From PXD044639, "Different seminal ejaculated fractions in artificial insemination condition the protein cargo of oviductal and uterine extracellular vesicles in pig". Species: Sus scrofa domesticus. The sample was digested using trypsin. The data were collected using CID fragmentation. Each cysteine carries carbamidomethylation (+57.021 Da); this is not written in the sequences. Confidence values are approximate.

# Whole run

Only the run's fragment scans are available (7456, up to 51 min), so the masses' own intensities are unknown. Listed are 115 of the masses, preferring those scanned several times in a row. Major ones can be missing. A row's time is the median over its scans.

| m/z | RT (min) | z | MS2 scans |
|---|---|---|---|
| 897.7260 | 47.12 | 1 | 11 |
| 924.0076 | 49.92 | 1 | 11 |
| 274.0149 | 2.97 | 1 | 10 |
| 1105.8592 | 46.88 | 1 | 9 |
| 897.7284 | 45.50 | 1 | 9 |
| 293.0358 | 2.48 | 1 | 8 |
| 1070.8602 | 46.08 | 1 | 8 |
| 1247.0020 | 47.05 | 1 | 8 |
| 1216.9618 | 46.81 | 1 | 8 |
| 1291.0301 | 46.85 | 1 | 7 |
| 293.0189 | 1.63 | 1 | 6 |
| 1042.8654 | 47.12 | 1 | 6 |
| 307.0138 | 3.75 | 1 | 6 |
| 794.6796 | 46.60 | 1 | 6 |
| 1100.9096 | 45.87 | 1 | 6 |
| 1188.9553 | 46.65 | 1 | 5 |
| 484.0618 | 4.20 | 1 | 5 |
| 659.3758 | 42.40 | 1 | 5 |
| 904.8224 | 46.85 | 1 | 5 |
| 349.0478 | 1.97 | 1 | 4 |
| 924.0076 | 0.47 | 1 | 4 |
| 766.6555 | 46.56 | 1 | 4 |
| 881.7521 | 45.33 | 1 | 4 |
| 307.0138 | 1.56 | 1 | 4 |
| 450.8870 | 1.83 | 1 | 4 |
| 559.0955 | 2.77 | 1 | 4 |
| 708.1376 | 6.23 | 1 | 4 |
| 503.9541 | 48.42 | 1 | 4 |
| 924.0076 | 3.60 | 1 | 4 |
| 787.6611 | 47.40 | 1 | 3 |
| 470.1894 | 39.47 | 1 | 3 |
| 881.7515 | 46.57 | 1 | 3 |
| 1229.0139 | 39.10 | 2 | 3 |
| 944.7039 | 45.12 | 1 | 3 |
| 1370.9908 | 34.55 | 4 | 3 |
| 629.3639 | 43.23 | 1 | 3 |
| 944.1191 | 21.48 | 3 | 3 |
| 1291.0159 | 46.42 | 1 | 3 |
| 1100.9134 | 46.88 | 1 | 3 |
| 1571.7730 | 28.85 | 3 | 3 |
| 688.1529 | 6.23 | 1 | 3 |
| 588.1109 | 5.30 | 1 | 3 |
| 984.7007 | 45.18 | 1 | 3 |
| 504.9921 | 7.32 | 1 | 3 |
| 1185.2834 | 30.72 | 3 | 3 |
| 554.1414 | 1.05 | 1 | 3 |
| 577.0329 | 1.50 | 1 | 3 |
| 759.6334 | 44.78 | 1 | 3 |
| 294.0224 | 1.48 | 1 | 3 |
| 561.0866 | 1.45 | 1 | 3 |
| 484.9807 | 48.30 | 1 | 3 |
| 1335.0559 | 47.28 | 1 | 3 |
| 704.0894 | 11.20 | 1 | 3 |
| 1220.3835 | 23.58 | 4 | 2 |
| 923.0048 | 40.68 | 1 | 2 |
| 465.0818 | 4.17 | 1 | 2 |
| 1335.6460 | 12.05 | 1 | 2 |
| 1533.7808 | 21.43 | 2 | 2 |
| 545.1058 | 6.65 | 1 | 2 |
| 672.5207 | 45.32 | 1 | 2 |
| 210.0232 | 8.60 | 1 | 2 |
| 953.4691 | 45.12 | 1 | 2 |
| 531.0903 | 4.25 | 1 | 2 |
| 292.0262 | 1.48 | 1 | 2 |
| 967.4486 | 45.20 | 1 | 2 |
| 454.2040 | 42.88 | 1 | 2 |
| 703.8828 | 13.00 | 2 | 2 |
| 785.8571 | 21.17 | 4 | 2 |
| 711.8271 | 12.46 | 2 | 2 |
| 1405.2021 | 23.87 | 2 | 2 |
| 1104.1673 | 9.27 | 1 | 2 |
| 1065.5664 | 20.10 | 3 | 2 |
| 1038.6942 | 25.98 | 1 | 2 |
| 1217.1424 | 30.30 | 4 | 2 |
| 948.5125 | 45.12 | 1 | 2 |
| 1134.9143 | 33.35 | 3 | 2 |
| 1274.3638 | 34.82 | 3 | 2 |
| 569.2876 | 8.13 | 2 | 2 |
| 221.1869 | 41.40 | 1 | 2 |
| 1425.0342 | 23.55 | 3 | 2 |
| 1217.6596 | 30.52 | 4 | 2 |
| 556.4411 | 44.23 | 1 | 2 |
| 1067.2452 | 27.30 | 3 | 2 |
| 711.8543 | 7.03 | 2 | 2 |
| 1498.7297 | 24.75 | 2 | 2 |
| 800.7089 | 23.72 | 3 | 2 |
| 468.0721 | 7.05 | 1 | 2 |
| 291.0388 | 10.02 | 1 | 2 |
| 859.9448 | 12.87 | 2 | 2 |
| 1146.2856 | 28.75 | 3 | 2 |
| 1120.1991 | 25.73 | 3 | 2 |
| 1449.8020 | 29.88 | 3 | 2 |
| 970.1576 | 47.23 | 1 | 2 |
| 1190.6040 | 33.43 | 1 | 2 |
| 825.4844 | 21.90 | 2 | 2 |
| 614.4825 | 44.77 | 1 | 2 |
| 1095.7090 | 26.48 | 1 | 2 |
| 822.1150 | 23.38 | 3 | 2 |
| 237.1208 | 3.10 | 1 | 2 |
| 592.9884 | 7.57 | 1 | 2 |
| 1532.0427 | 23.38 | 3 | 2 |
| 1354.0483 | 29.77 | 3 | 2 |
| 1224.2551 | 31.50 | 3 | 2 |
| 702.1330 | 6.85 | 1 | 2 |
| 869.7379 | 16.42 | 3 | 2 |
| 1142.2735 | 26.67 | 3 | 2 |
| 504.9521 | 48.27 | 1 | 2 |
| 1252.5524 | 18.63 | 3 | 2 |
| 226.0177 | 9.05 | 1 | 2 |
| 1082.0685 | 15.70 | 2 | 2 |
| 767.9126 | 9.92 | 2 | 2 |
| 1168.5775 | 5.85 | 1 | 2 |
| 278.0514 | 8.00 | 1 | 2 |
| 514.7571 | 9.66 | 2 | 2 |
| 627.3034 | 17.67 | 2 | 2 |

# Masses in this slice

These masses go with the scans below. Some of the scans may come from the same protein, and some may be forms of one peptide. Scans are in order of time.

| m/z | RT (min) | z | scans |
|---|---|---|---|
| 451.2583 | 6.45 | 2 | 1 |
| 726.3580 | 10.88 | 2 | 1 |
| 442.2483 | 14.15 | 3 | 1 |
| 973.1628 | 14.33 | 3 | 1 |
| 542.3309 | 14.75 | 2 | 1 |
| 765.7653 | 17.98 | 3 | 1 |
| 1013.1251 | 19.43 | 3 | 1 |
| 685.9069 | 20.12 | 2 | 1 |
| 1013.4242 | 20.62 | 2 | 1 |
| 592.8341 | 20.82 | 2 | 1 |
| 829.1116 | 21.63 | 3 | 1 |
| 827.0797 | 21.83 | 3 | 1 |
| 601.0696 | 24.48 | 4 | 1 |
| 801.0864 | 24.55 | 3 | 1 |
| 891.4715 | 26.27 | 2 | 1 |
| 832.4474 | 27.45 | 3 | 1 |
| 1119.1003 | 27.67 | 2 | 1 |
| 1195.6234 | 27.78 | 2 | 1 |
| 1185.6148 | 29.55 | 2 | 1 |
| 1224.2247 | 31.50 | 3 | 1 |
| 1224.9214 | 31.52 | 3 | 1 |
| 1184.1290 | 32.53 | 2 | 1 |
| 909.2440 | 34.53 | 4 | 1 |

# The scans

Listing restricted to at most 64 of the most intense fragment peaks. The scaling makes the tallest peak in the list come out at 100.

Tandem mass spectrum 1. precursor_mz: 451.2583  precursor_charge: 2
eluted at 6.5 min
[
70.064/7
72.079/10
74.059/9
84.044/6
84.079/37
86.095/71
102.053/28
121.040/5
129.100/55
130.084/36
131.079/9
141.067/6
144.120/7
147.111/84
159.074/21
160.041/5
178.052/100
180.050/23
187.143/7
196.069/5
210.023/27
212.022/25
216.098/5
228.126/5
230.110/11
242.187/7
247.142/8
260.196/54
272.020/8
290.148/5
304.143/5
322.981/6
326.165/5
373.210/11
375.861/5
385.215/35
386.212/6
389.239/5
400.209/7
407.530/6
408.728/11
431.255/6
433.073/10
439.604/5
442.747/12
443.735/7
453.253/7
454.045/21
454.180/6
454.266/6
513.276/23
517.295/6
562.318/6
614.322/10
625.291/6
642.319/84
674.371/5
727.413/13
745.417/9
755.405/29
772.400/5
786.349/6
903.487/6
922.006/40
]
Assignments:
147.111	y1
260.196	y2
389.239	y3
517.295	y4
745.417	y6
373.210	y6 2+
385.215	b3
513.276	b4
642.319	b5
755.405	b6
130.084	y1-NH3
242.187	y2-H2O
727.413	y6-H2O
625.291	b5-NH3
614.322	a5
442.747	precursor-NH3 2+
72.079	immonium V
84.044	immonium E-H2O
84.079	immonium K-NH3
86.095	immonium L/I
102.053	immonium E
Matches:
- RVEQEIK [tentative, 55%]

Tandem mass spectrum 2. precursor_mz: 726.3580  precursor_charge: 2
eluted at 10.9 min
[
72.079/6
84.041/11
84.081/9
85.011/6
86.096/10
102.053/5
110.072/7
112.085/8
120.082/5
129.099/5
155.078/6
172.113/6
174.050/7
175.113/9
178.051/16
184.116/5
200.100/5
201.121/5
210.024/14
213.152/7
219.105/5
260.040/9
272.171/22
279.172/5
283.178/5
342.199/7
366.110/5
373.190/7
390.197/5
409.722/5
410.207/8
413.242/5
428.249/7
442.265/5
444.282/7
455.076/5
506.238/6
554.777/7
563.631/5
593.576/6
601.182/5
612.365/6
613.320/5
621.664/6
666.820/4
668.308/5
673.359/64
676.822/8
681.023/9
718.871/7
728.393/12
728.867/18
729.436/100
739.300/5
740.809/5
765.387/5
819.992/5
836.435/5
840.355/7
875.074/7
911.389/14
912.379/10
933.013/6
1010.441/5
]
Assignments:
739.300	y6
840.355	y7
911.389	y8
1010.441	y9
442.265	b5
612.365	b7
72.079	immonium V
86.096	immonium L/I
112.085	immonium R-NH3
Matches:
- IGVTAVATTSDCTR [fairly confident, 90%]
From: Cilia- and flagella-associated protein 52 (CFAP52, A0A8D0UZH8)

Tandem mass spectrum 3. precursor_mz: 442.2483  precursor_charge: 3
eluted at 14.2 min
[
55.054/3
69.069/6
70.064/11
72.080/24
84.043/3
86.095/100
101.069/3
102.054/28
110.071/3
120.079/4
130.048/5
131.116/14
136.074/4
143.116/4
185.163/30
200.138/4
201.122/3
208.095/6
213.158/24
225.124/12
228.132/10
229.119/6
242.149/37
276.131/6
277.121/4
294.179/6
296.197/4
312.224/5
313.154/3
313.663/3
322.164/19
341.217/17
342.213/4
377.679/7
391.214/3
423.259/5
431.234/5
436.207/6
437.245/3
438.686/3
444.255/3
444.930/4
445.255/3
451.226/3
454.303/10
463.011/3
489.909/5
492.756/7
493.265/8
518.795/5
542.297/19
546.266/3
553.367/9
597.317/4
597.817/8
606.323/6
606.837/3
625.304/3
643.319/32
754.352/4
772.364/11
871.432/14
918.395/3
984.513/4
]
Assignments:
294.179	y2
431.234	y3
546.266	y4
643.319	y5
322.164	y5 2+
772.364	y6
871.432	y7
984.513	y8
492.756	y8 2+
542.297	y9 2+
606.323	y10 2+
242.149	b2
341.217	b3
454.303	b4
553.367	b5
625.304	y5-H2O
313.154	y5-H2O 2+
754.352	y6-H2O
377.679	y6-H2O 2+
597.317	y10-H2O 2+
597.817	y10-NH3 2+
225.124	b2-NH3
185.163	int VL-CO
200.138	int QV-CO
201.122	int VE-CO
213.158	int VL
228.132	int QV
229.119	int VE
70.064	immonium P
72.080	immonium V
86.095	immonium L/I
102.054	immonium E
110.071	immonium H
120.079	immonium F
Matches:
- IQVLVEPDHFK [confident, 99%]
From: Galectin (A0A8D1CPB2)

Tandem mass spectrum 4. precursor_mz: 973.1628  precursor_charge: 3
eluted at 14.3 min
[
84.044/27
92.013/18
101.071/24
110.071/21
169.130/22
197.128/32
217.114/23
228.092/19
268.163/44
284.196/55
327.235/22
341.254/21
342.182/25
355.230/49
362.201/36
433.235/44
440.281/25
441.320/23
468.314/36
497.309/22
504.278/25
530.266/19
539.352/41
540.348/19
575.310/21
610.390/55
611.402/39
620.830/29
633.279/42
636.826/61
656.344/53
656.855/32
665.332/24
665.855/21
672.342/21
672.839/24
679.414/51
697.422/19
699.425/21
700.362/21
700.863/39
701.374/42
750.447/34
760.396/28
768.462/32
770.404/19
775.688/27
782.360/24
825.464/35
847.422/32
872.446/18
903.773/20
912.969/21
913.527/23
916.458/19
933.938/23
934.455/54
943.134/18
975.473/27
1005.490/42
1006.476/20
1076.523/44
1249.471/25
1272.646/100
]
Assignments:
362.201	y3
433.235	y4
504.278	y5
575.310	y6
760.396	y8
847.422	y9
934.455	y10
1005.490	y11
1076.523	y12
1272.646	y14
636.826	y14 2+
672.342	y15 2+
916.458	y21 2+
284.196	b3
355.230	b4
468.314	b5
539.352	b6
610.390	b7
697.422	b8
768.462	b9
825.464	b10
217.114	y2-NH3
679.414	b8-H2O
750.447	b9-H2O
327.235	a4
197.128	int PV
268.163	int APV
84.044	immonium Q-NH3
101.071	immonium Q
672.839	y15 2+ M+1
Matches:
- VLAALAASAGSSSATAASSAPVAASSGQAAAQSK [confident, 99%]
From: UBR-type domain-containing protein (A0A8D0W8Q6)

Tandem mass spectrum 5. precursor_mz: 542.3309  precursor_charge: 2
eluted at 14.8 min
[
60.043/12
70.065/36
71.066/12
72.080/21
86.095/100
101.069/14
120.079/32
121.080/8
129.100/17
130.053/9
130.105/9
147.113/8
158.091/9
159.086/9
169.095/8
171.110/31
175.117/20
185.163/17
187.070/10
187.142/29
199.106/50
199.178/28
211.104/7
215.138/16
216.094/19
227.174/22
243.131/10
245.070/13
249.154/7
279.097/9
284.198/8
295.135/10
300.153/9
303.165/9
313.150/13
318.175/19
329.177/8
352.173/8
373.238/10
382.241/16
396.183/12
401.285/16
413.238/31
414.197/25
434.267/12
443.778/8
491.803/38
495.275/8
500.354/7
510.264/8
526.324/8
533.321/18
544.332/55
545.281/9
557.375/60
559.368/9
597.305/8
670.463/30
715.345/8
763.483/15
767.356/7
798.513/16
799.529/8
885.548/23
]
Assignments:
175.117	y1
401.285	y3
500.354	y4
885.548	y8
491.803	y9 2+
199.106	b2
300.153	b3
158.091	y1-NH3
434.267	y8-H2O 2+
171.110	a2
533.321	precursor-H2O 2+
70.065	immonium P
72.080	immonium V
86.095	immonium L/I
101.069	immonium Q
Matches:
- TPTGVQVILR [leaning, 75%]
From: Large ribosomal subunit protein bL34m (MRPL34, W5IDC1), if the peptide is right

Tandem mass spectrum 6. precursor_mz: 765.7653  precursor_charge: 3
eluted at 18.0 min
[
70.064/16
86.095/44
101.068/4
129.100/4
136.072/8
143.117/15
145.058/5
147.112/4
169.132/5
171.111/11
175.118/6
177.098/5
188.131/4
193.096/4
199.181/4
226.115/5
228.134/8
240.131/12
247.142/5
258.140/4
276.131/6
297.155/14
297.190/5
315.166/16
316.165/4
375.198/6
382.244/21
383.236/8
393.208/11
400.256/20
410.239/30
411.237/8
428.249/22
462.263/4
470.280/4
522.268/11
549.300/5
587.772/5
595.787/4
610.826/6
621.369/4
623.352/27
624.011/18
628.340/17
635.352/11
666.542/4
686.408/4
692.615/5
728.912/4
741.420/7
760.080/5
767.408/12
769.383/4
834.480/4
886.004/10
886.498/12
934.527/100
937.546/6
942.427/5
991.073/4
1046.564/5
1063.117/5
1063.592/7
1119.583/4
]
Assignments:
175.118	y1
628.340	y6
741.420	y7
937.546	y9
886.004	y16 2+
934.527	y17 2+
991.073	y18 2+
171.111	b2
228.134	b3
315.166	b4
428.249	b5
834.480	b16 2+
297.155	b4-H2O
410.239	b5-H2O
143.117	a2
400.256	a5
70.064	immonium P
86.095	immonium L/I
886.498	y16 2+ M+1
Matches:
- GLGSLPPLRPQQNPVLPVAGER [fairly confident, 90%]
From: Methionine--tRNA ligase, cytoplasmic (MARS1, A0A8D1RRY4)

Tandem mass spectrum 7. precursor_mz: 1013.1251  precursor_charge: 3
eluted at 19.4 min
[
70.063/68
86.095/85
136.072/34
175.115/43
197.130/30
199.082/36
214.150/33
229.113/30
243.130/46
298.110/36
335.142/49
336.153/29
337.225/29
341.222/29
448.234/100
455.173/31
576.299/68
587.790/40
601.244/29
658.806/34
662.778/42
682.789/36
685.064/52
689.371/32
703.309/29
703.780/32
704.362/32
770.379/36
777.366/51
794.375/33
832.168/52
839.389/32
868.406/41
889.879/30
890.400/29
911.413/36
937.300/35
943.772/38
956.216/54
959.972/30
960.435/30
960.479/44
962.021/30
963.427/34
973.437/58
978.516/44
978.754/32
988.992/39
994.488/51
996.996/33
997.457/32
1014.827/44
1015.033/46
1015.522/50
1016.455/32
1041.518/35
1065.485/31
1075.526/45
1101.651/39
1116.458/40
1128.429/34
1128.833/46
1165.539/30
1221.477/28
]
Assignments:
448.234	y3
576.299	y4
689.371	y5
1075.526	y8
455.173	b3
889.879	b16 2+
973.437	b18-NH3 2+
70.063	immonium P
86.095	immonium L/I
Matches:
- FCFTPHVESGCLAGNTALQEELQLCR [tentative, 60%]
From: Fatty acid synthase (A0A4X1U8L3), if the peptide is right

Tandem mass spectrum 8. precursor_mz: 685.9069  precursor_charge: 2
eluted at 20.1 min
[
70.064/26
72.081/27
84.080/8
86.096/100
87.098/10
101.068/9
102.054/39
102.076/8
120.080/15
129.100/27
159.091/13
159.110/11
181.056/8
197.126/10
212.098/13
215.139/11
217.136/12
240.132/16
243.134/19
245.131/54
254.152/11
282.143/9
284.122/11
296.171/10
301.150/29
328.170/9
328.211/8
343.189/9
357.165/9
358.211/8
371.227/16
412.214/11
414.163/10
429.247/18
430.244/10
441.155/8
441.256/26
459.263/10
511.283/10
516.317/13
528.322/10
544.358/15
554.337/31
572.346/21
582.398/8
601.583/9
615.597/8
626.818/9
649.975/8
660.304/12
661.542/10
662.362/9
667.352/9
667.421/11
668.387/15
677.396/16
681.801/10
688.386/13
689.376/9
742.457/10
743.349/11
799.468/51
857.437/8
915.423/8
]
Assignments:
301.150	y3
429.247	y4
528.322	y5
799.468	y8
245.131	b2
358.211	b3
459.263	b4
572.346	b5
742.457	b7
284.122	y3-NH3
412.214	y4-NH3
511.283	y5-NH3
441.256	b4-H2O
554.337	b5-H2O
667.421	b6-H2O
217.136	a2
677.396	precursor-NH3 2+
215.139	int IT
371.227	int LGTV
70.064	immonium P
72.081	immonium V
84.080	immonium K-NH3
86.096	immonium L/I
87.098	immonium L/I M+1
Matches:
- MLITILGTVKPNA [confident, 99%]
From: Galectin (A0A8D1CPB2)

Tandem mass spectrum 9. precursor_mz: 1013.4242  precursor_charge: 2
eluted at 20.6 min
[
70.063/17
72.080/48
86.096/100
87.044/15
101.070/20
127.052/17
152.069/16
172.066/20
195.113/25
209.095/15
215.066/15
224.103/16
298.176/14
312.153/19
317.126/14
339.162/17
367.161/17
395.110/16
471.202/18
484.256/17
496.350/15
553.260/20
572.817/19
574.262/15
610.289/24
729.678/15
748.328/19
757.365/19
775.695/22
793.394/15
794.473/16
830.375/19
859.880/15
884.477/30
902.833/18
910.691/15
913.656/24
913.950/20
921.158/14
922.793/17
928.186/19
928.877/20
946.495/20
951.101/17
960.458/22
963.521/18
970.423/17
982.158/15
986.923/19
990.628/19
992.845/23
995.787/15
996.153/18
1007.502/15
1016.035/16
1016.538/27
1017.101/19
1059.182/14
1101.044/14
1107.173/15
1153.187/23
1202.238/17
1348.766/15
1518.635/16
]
Assignments:
610.289	y5
757.365	y6
1518.635	y13-NH3
86.096	immonium L/I
Matches:
- LDFDSDEDFNAFFNSSR [tentative, 60%]
From: Exportin-5 (A0A8D1AZF2), if the peptide is right

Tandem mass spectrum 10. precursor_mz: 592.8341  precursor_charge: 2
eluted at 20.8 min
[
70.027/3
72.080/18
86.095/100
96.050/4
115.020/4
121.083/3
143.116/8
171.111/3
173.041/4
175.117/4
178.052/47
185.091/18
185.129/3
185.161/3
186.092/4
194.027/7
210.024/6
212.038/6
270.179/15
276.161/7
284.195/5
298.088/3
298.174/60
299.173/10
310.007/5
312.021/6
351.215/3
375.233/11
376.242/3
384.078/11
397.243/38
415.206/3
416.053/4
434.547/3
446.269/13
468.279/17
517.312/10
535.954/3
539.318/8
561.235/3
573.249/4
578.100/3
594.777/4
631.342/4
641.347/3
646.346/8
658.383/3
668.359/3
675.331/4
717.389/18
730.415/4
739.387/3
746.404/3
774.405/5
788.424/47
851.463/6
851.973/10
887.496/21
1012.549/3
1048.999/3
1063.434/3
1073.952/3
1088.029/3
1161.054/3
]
Assignments:
175.117	y1
375.233	y3
446.269	y4
517.312	y5
646.346	y6
717.389	y7
788.424	y8
887.496	y9
185.091	b2
298.174	b3
397.243	b4
468.279	b5
539.318	b6
668.359	b7
739.387	b8
270.179	a3
143.116	int VA-CO
171.111	int VA
185.129	int AL
284.195	int ALV
72.080	immonium V
86.095	immonium L/I
Matches:
- (ac)-AALVAAEAAVTR [confident, 99%]
From: Dynein axonemal assembly factor 5 (A0A8D1Z8X8)

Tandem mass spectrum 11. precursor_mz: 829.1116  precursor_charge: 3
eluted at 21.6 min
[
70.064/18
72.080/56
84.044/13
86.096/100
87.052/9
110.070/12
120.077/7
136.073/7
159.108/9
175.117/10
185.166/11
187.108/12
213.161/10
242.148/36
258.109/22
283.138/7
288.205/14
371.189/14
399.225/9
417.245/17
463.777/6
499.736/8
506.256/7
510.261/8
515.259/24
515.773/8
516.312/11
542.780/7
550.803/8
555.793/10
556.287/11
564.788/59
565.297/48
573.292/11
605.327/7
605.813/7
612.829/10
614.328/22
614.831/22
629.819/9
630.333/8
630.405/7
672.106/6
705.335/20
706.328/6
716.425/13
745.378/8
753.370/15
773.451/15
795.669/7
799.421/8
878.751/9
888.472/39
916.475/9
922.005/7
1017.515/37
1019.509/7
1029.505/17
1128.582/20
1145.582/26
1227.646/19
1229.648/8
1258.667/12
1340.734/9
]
Assignments:
175.117	y1
288.205	y2
417.245	y3
516.312	y4
716.425	y6
773.451	y7
187.108	b2
705.335	b6
1029.505	b9
515.259	b9 2+
1128.582	b10
564.788	b10 2+
1227.646	b11
614.328	b11 2+
1340.734	b12
799.421	b14 2+
506.256	b9-H2O 2+
555.793	b10-H2O 2+
556.287	b10-NH3 2+
605.327	b11-H2O 2+
605.813	b11-NH3 2+
185.166	int VI-CO
213.161	int VI
242.148	int IQ
258.109	int QE
371.189	int IQE
70.064	immonium P
72.080	immonium V
84.044	immonium E-H2O
86.096	immonium L/I
110.070	immonium H
136.073	immonium Y
614.831	b11 2+ M+1
Matches:
- SVYAHFPINVVIQENGSLVEIR as its M+1 isotope [fairly confident, 90%]
From: Large ribosomal subunit protein uL6 (RPL9, I3LP78)

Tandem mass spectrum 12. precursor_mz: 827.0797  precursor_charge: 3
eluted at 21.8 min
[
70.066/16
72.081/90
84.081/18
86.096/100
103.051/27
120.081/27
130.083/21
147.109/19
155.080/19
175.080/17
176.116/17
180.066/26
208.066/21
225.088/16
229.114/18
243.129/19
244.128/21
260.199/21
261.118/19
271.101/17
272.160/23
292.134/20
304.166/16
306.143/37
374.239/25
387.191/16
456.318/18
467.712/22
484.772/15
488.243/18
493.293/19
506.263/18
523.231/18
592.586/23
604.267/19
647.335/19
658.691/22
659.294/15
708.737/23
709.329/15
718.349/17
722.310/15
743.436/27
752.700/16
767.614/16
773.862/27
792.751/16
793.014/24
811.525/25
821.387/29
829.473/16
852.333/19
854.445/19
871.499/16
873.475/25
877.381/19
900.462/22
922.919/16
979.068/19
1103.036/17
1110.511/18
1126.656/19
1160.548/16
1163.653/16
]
Assignments:
260.199	y2
374.239	y3
743.436	y6
871.499	y7
1126.656	y10
306.143	b3
506.263	b5
488.243	b5-H2O
70.066	immonium P
84.081	immonium K-NH3
86.096	immonium L/I
120.081	immonium F
Matches:
- SAFSLDSPEQYQAALQQLQNIK [fairly confident, 90%]
From: Gem-associated protein 5 (GEMIN5, A0A8D1SA73)

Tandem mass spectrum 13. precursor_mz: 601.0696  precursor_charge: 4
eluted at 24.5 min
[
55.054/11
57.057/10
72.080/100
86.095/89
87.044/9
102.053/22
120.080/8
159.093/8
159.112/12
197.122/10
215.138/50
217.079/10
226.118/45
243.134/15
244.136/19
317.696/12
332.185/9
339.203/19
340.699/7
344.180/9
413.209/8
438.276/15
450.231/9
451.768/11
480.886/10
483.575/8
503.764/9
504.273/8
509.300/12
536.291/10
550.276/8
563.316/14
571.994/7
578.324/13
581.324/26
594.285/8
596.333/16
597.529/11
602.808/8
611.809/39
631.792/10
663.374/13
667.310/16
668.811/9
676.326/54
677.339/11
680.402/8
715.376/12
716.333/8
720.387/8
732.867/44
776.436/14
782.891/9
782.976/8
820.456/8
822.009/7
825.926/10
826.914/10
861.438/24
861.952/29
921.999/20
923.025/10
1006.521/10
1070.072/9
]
Assignments:
413.209	y3
550.276	y4
332.185	y5 2+
776.436	y6
1006.521	y8
503.764	y8 2+
611.809	y10 2+
676.326	y11 2+
732.867	y12 2+
825.926	y14 2+
861.438	y15 2+
720.387	y19 3+
243.134	b2
581.324	b5
680.402	b6
602.808	y10-H2O 2+
667.310	y11-H2O 2+
450.231	b4-H2O
563.316	b5-H2O
663.374	b6-NH3
820.456	b8-H2O
102.053	a1
215.138	a2
226.118	int PQ
339.203	int LPQ
344.180	int TEI
72.080	immonium V
86.095	immonium L/I
Matches:
- ELPQLVASVIESETEILHHEK [confident, 99%]
From: UBR-type domain-containing protein (A0A8D0W8Q6)

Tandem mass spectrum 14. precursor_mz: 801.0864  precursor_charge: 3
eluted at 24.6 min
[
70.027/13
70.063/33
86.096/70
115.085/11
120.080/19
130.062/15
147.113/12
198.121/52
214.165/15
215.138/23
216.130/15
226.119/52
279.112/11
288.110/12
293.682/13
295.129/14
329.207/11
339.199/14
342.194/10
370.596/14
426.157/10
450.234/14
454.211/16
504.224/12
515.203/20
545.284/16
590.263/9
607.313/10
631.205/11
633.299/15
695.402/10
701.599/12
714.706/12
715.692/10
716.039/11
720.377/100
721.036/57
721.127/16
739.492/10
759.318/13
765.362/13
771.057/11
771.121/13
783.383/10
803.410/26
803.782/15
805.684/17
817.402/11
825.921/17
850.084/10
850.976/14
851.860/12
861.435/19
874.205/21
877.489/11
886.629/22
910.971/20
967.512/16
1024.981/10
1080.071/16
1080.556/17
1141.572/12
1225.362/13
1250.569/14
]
The same neutral mass as scan 13, in a different charge state and at about the same time. The peaks in common include that scan's y14 2+, y15 2+ and y19 3+.
Assignments:
147.113	y1
825.921	y14 2+
861.435	y15 2+
910.971	y16 2+
967.512	y17 2+
1080.071	y19 2+
720.377	y19 3+
817.402	y14-NH3 2+
450.234	b4-H2O
215.138	a2
339.199	int LPQ
70.063	immonium P
86.096	immonium L/I
Matches:
- ELPQLVASVIESETEILHHEK [fairly confident, 90%]
From: UBR-type domain-containing protein (A0A8D0W8Q6)

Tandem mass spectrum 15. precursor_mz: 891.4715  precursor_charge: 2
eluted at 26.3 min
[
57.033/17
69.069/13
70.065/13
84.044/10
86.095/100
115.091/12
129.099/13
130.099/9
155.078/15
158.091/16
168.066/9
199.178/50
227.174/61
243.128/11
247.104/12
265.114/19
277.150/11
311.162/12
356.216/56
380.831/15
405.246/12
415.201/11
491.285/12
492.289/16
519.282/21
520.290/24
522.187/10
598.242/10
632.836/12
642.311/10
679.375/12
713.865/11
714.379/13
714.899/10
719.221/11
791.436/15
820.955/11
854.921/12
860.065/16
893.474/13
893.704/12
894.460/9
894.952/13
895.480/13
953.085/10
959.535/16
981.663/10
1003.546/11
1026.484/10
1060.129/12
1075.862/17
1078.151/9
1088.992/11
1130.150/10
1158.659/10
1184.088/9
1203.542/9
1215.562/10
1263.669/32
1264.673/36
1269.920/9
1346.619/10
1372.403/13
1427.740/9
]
Assignments:
791.436	y6
1263.669	y10
713.865	y11 2+
227.174	b2
356.216	b3
519.282	b4
158.091	y1-NH3
199.178	a2
491.285	a4
70.065	immonium P
84.044	immonium E-H2O
86.095	immonium L/I
1264.673	y10 M+1
Matches:
- IIEYPFDLENIIFR [tentative, 45%]
From: Guanine nucleotide-binding protein subunit alpha-11 (GNA11, Q2XSV9), if the peptide is right

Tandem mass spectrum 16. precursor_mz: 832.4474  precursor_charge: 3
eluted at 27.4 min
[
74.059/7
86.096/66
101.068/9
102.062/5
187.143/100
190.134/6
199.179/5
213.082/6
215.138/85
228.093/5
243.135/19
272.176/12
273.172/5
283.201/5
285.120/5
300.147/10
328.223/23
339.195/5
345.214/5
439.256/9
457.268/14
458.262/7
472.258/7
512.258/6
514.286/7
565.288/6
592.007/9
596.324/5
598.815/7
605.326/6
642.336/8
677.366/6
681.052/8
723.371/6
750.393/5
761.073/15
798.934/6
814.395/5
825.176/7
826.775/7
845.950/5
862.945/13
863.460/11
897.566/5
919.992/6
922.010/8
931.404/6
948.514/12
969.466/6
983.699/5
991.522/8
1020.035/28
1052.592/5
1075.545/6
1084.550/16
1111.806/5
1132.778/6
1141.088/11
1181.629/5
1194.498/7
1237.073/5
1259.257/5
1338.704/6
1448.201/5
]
Assignments:
272.176	y2
472.258	y4
969.466	y8
862.945	y15 2+
991.522	y18 2+
1020.035	y19 2+
1084.550	y20 2+
723.371	y20 3+
1141.088	y21 2+
215.138	b2
328.223	b3
457.268	b4
514.286	b5
814.395	y7-H2O
1075.545	y20-H2O 2+
439.256	b4-H2O
74.059	a1
187.143	a2
826.775	precursor-NH3 3+
243.135	int LE
86.096	immonium L/I
Matches:
- TLLEGSGLESILSIIHSCLAEPR [fairly confident, 90%]
From: Fatty acid synthase (A0A4X1U8L3)

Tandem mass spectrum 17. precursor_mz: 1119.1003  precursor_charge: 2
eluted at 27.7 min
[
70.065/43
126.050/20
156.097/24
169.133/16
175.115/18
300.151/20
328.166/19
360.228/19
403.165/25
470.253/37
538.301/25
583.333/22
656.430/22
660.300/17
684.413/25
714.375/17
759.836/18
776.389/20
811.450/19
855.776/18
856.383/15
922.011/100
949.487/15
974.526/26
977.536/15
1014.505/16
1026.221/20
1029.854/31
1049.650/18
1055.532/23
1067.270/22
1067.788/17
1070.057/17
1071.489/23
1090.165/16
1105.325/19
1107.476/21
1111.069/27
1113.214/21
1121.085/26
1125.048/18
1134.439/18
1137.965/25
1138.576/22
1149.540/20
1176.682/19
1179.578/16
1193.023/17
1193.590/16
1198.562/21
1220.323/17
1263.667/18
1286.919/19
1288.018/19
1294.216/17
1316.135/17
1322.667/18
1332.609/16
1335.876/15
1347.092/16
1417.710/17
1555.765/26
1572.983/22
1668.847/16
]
Assignments:
175.115	y1
1263.667	y10
1555.765	y12
1668.847	y13
811.450	b8
974.526	b9
169.133	a2
70.065	immonium P
Matches:
- VPTTGIIEYPFDLENIIFR [tentative, 60%]
From: Guanine nucleotide-binding protein subunit alpha-11 (GNA11, Q2XSV9), if the peptide is right

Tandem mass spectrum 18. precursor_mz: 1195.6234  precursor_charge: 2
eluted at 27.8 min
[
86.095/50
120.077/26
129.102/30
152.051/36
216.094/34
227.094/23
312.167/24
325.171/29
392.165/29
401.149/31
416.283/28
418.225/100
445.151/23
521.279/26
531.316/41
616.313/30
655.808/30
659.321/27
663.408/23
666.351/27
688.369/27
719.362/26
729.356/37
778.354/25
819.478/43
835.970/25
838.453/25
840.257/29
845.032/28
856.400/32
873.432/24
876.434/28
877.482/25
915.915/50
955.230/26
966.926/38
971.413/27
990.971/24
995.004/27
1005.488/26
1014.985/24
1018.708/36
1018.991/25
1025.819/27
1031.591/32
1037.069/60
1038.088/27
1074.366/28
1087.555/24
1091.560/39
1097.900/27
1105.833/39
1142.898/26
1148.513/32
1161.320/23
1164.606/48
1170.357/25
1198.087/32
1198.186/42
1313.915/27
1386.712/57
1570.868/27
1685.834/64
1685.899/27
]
Assignments:
418.225	y4
531.316	y5
1386.712	y12
1570.868	y14
1685.899	y15
1091.560	b10
129.102	y1-H2O
873.432	b8-H2O
86.095	immonium L/I
Matches:
- IYDLSIDALSPTFYFLLPSSK [fairly confident, 90%]
From: UBR-type domain-containing protein (A0A8D0W8Q6)

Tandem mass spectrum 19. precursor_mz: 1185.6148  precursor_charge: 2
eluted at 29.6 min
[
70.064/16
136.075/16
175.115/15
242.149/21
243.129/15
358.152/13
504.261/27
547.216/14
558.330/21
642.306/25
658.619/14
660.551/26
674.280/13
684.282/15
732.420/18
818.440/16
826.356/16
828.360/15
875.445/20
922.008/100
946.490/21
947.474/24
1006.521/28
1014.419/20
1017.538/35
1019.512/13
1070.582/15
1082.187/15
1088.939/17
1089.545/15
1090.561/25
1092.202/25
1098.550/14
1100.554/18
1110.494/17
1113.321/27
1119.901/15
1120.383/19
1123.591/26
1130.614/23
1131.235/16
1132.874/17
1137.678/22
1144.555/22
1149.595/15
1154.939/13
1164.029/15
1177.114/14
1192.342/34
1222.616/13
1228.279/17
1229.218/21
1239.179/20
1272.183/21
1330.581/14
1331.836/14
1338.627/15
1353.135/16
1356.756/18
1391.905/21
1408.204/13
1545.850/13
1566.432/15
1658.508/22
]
Assignments:
175.115	y1
818.440	y7
875.445	y8
946.490	y9
1017.538	y10
1130.614	y11
684.282	b5
826.356	b7
1222.616	b11-H2O
1177.114	precursor-NH3 2+
136.075	immonium Y
Matches:
- YDELYAALTSLLAAGSQLDTVR [fairly confident, 90%]
From: UBR-type domain-containing protein (A0A8D0W8Q6)

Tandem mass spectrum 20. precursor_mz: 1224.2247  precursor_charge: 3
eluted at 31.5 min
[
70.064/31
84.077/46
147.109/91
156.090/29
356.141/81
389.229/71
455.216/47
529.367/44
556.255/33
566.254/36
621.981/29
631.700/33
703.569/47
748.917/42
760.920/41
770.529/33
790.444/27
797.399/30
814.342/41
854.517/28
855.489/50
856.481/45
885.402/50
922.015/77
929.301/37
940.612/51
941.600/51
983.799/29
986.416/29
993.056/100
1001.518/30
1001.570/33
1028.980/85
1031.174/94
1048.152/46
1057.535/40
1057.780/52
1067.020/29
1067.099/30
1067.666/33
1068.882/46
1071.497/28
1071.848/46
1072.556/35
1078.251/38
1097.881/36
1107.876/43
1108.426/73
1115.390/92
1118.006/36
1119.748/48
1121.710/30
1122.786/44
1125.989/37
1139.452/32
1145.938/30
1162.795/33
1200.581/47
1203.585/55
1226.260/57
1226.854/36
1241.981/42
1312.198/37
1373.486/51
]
Assignments:
529.367	y5
940.612	y9
855.489	y16 2+
814.342	b8
566.254	b6-H2O
70.064	immonium P
Matches:
- EPGTQAETLDSDSDGEDDVPEEVESVIGQLLVGLK [tentative, 60%]
- GSAQDPGSEPTLGM(ox)DPFADTLQRLREAFSSGCTR [doubtful, 10%]
The evidence is split between these peptides.
From: Tubulin-specific chaperone D (A0A481B9W3), if the peptide is right

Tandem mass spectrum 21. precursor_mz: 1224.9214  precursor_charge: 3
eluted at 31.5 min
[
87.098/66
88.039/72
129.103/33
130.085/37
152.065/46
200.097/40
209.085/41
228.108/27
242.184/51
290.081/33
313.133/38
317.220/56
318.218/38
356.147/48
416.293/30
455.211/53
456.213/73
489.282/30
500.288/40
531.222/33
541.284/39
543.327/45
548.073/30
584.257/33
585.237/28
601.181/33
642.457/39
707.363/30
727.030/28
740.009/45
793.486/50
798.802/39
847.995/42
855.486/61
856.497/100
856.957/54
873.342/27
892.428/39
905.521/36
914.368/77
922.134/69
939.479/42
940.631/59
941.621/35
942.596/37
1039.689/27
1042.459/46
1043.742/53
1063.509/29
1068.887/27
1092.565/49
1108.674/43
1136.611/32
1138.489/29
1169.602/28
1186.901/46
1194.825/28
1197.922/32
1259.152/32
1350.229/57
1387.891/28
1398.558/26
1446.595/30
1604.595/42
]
Assignments:
317.220	y3
416.293	y4
642.457	y6
940.631	y9
1039.689	y10
855.486	y16 2+
584.257	b6
1042.459	b10
1446.595	b14
129.103	y1-H2O
130.085	y1-NH3
88.039	immonium D
Matches:
- EPGTQAETLDSDSDGEDDVPEEVESVIGQLLVGLK as its M+2 isotope [fairly confident, 90%]
From: Tubulin-specific chaperone D (A0A481B9W3)

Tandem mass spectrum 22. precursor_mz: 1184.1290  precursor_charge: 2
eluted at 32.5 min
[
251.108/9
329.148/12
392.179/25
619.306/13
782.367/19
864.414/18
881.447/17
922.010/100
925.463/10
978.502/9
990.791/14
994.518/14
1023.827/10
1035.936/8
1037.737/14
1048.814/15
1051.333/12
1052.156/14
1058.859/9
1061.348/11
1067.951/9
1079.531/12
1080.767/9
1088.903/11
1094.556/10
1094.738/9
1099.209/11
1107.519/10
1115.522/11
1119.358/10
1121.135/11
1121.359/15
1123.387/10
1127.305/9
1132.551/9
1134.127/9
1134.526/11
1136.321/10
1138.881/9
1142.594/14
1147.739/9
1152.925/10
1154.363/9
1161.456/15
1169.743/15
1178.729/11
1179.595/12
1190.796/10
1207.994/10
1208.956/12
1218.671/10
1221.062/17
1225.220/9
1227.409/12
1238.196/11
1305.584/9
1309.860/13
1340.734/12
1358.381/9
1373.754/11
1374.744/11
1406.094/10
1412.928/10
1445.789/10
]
Assignments:
392.179	b3
619.306	b5
782.367	b6
881.447	b7
994.518	b8
864.414	b7-NH3
Matches:
- DYLNLYVIPTLLEGLTELCK [fairly confident, 90%]
From: Nucleoside diphosphate kinase homolog 5 (NME5, A0A4X1V592)

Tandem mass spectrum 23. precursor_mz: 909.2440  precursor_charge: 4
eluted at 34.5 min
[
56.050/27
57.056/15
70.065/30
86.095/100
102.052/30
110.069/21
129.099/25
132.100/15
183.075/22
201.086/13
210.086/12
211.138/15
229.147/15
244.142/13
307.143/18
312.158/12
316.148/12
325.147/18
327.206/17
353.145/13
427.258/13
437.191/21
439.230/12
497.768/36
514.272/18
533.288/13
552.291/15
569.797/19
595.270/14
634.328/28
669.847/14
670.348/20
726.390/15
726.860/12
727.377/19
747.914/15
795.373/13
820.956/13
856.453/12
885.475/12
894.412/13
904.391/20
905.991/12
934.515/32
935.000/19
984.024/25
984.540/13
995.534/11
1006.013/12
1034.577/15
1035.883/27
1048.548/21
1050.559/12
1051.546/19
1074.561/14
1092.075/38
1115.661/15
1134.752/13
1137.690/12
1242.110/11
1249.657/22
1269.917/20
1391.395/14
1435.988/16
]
Assignments:
820.956	y14 2+
934.515	y16 2+
1048.548	y18 2+
1092.075	y19 2+
353.145	b4-H2O
595.270	b6-H2O
894.412	b9-H2O
316.148	int SEV
427.258	int ALLE
70.065	immonium P
86.095	immonium L/I
110.069	immonium H
Matches:
- EGSPLEDLALLEALSEVVQSTEQLKDEISHILK [tentative, 60%]
From: Elongator complex protein 1 (ELP1, A0A480JST9), if the peptide is right

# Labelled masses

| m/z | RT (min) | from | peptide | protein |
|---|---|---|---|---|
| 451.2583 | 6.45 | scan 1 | RVEQEIK (uncertain) | - |
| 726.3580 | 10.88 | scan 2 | IGVTAVATTSDCTR | CFAP52 |
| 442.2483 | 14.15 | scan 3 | IQVLVEPDHFK | Galectin (A0A8D1CPB2) |
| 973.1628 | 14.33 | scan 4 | VLAALAASAGSSSATAASSAPVAASSGQAAAQSK | UBR-type domain-containing protein (A0A8D0W8Q6) |
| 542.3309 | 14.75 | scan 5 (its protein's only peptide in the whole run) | TPTGVQVILR (uncertain) | MRPL34, if the peptide is right (rests on one peptide) |
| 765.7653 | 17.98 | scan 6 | GLGSLPPLRPQQNPVLPVAGER | MARS1 |
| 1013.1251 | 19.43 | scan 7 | FCFTPHVESGCLAGNTALQEELQLCR (uncertain) | Fatty acid synthase (A0A4X1U8L3), if the peptide is right |
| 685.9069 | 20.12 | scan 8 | MLITILGTVKPNA | Galectin (A0A8D1CPB2) |
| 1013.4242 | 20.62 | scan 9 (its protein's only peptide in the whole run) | LDFDSDEDFNAFFNSSR (uncertain) | Exportin-5 (A0A8D1AZF2), if the peptide is right (rests on one peptide) |
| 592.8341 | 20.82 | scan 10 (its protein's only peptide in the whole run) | (ac)-AALVAAEAAVTR | Dynein axonemal assembly factor 5 (A0A8D1Z8X8) (rests on one peptide) |
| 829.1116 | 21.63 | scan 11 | SVYAHFPINVVIQENGSLVEIR as its M+1 isotope | RPL9 |
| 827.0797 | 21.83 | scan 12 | SAFSLDSPEQYQAALQQLQNIK | GEMIN5 |
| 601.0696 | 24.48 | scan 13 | ELPQLVASVIESETEILHHEK | UBR-type domain-containing protein (A0A8D0W8Q6) |
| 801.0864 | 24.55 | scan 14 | ELPQLVASVIESETEILHHEK | UBR-type domain-containing protein (A0A8D0W8Q6) |
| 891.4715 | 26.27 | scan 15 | IIEYPFDLENIIFR (only a guess) | GNA11, if the peptide is right |
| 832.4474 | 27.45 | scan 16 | TLLEGSGLESILSIIHSCLAEPR | Fatty acid synthase (A0A4X1U8L3) |
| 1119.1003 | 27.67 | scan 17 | VPTTGIIEYPFDLENIIFR (uncertain) | GNA11, if the peptide is right |
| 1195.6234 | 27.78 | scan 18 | IYDLSIDALSPTFYFLLPSSK | UBR-type domain-containing protein (A0A8D0W8Q6) |
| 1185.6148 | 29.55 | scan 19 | YDELYAALTSLLAAGSQLDTVR | UBR-type domain-containing protein (A0A8D0W8Q6) |
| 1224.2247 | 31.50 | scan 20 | EPGTQAETLDSDSDGEDDVPEEVESVIGQLLVGLK (uncertain) | Tubulin-specific chaperone D (A0A481B9W3), if the peptide is right |
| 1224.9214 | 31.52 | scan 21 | EPGTQAETLDSDSDGEDDVPEEVESVIGQLLVGLK as its M+2 isotope | Tubulin-specific chaperone D (A0A481B9W3) |
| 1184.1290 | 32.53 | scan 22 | DYLNLYVIPTLLEGLTELCK | NME5 |
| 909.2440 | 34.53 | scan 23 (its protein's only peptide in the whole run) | EGSPLEDLALLEALSEVVQSTEQLKDEISHILK (uncertain) | ELP1, if the peptide is right (rests on one peptide) |

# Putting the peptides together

- Scans 3 and 8: 2 peptides of Galectin (A0A8D1CPB2). These scans cover residues 168-180 and 238-248 of its 288 residues.
- Scans 4, 13, 14, 18 and 19: 4 peptides of UBR-type domain-containing protein (A0A8D0W8Q6). These scans cover residues 48-68, 963-984, 2023-2043 and 3341-3374 of its 5193 residues.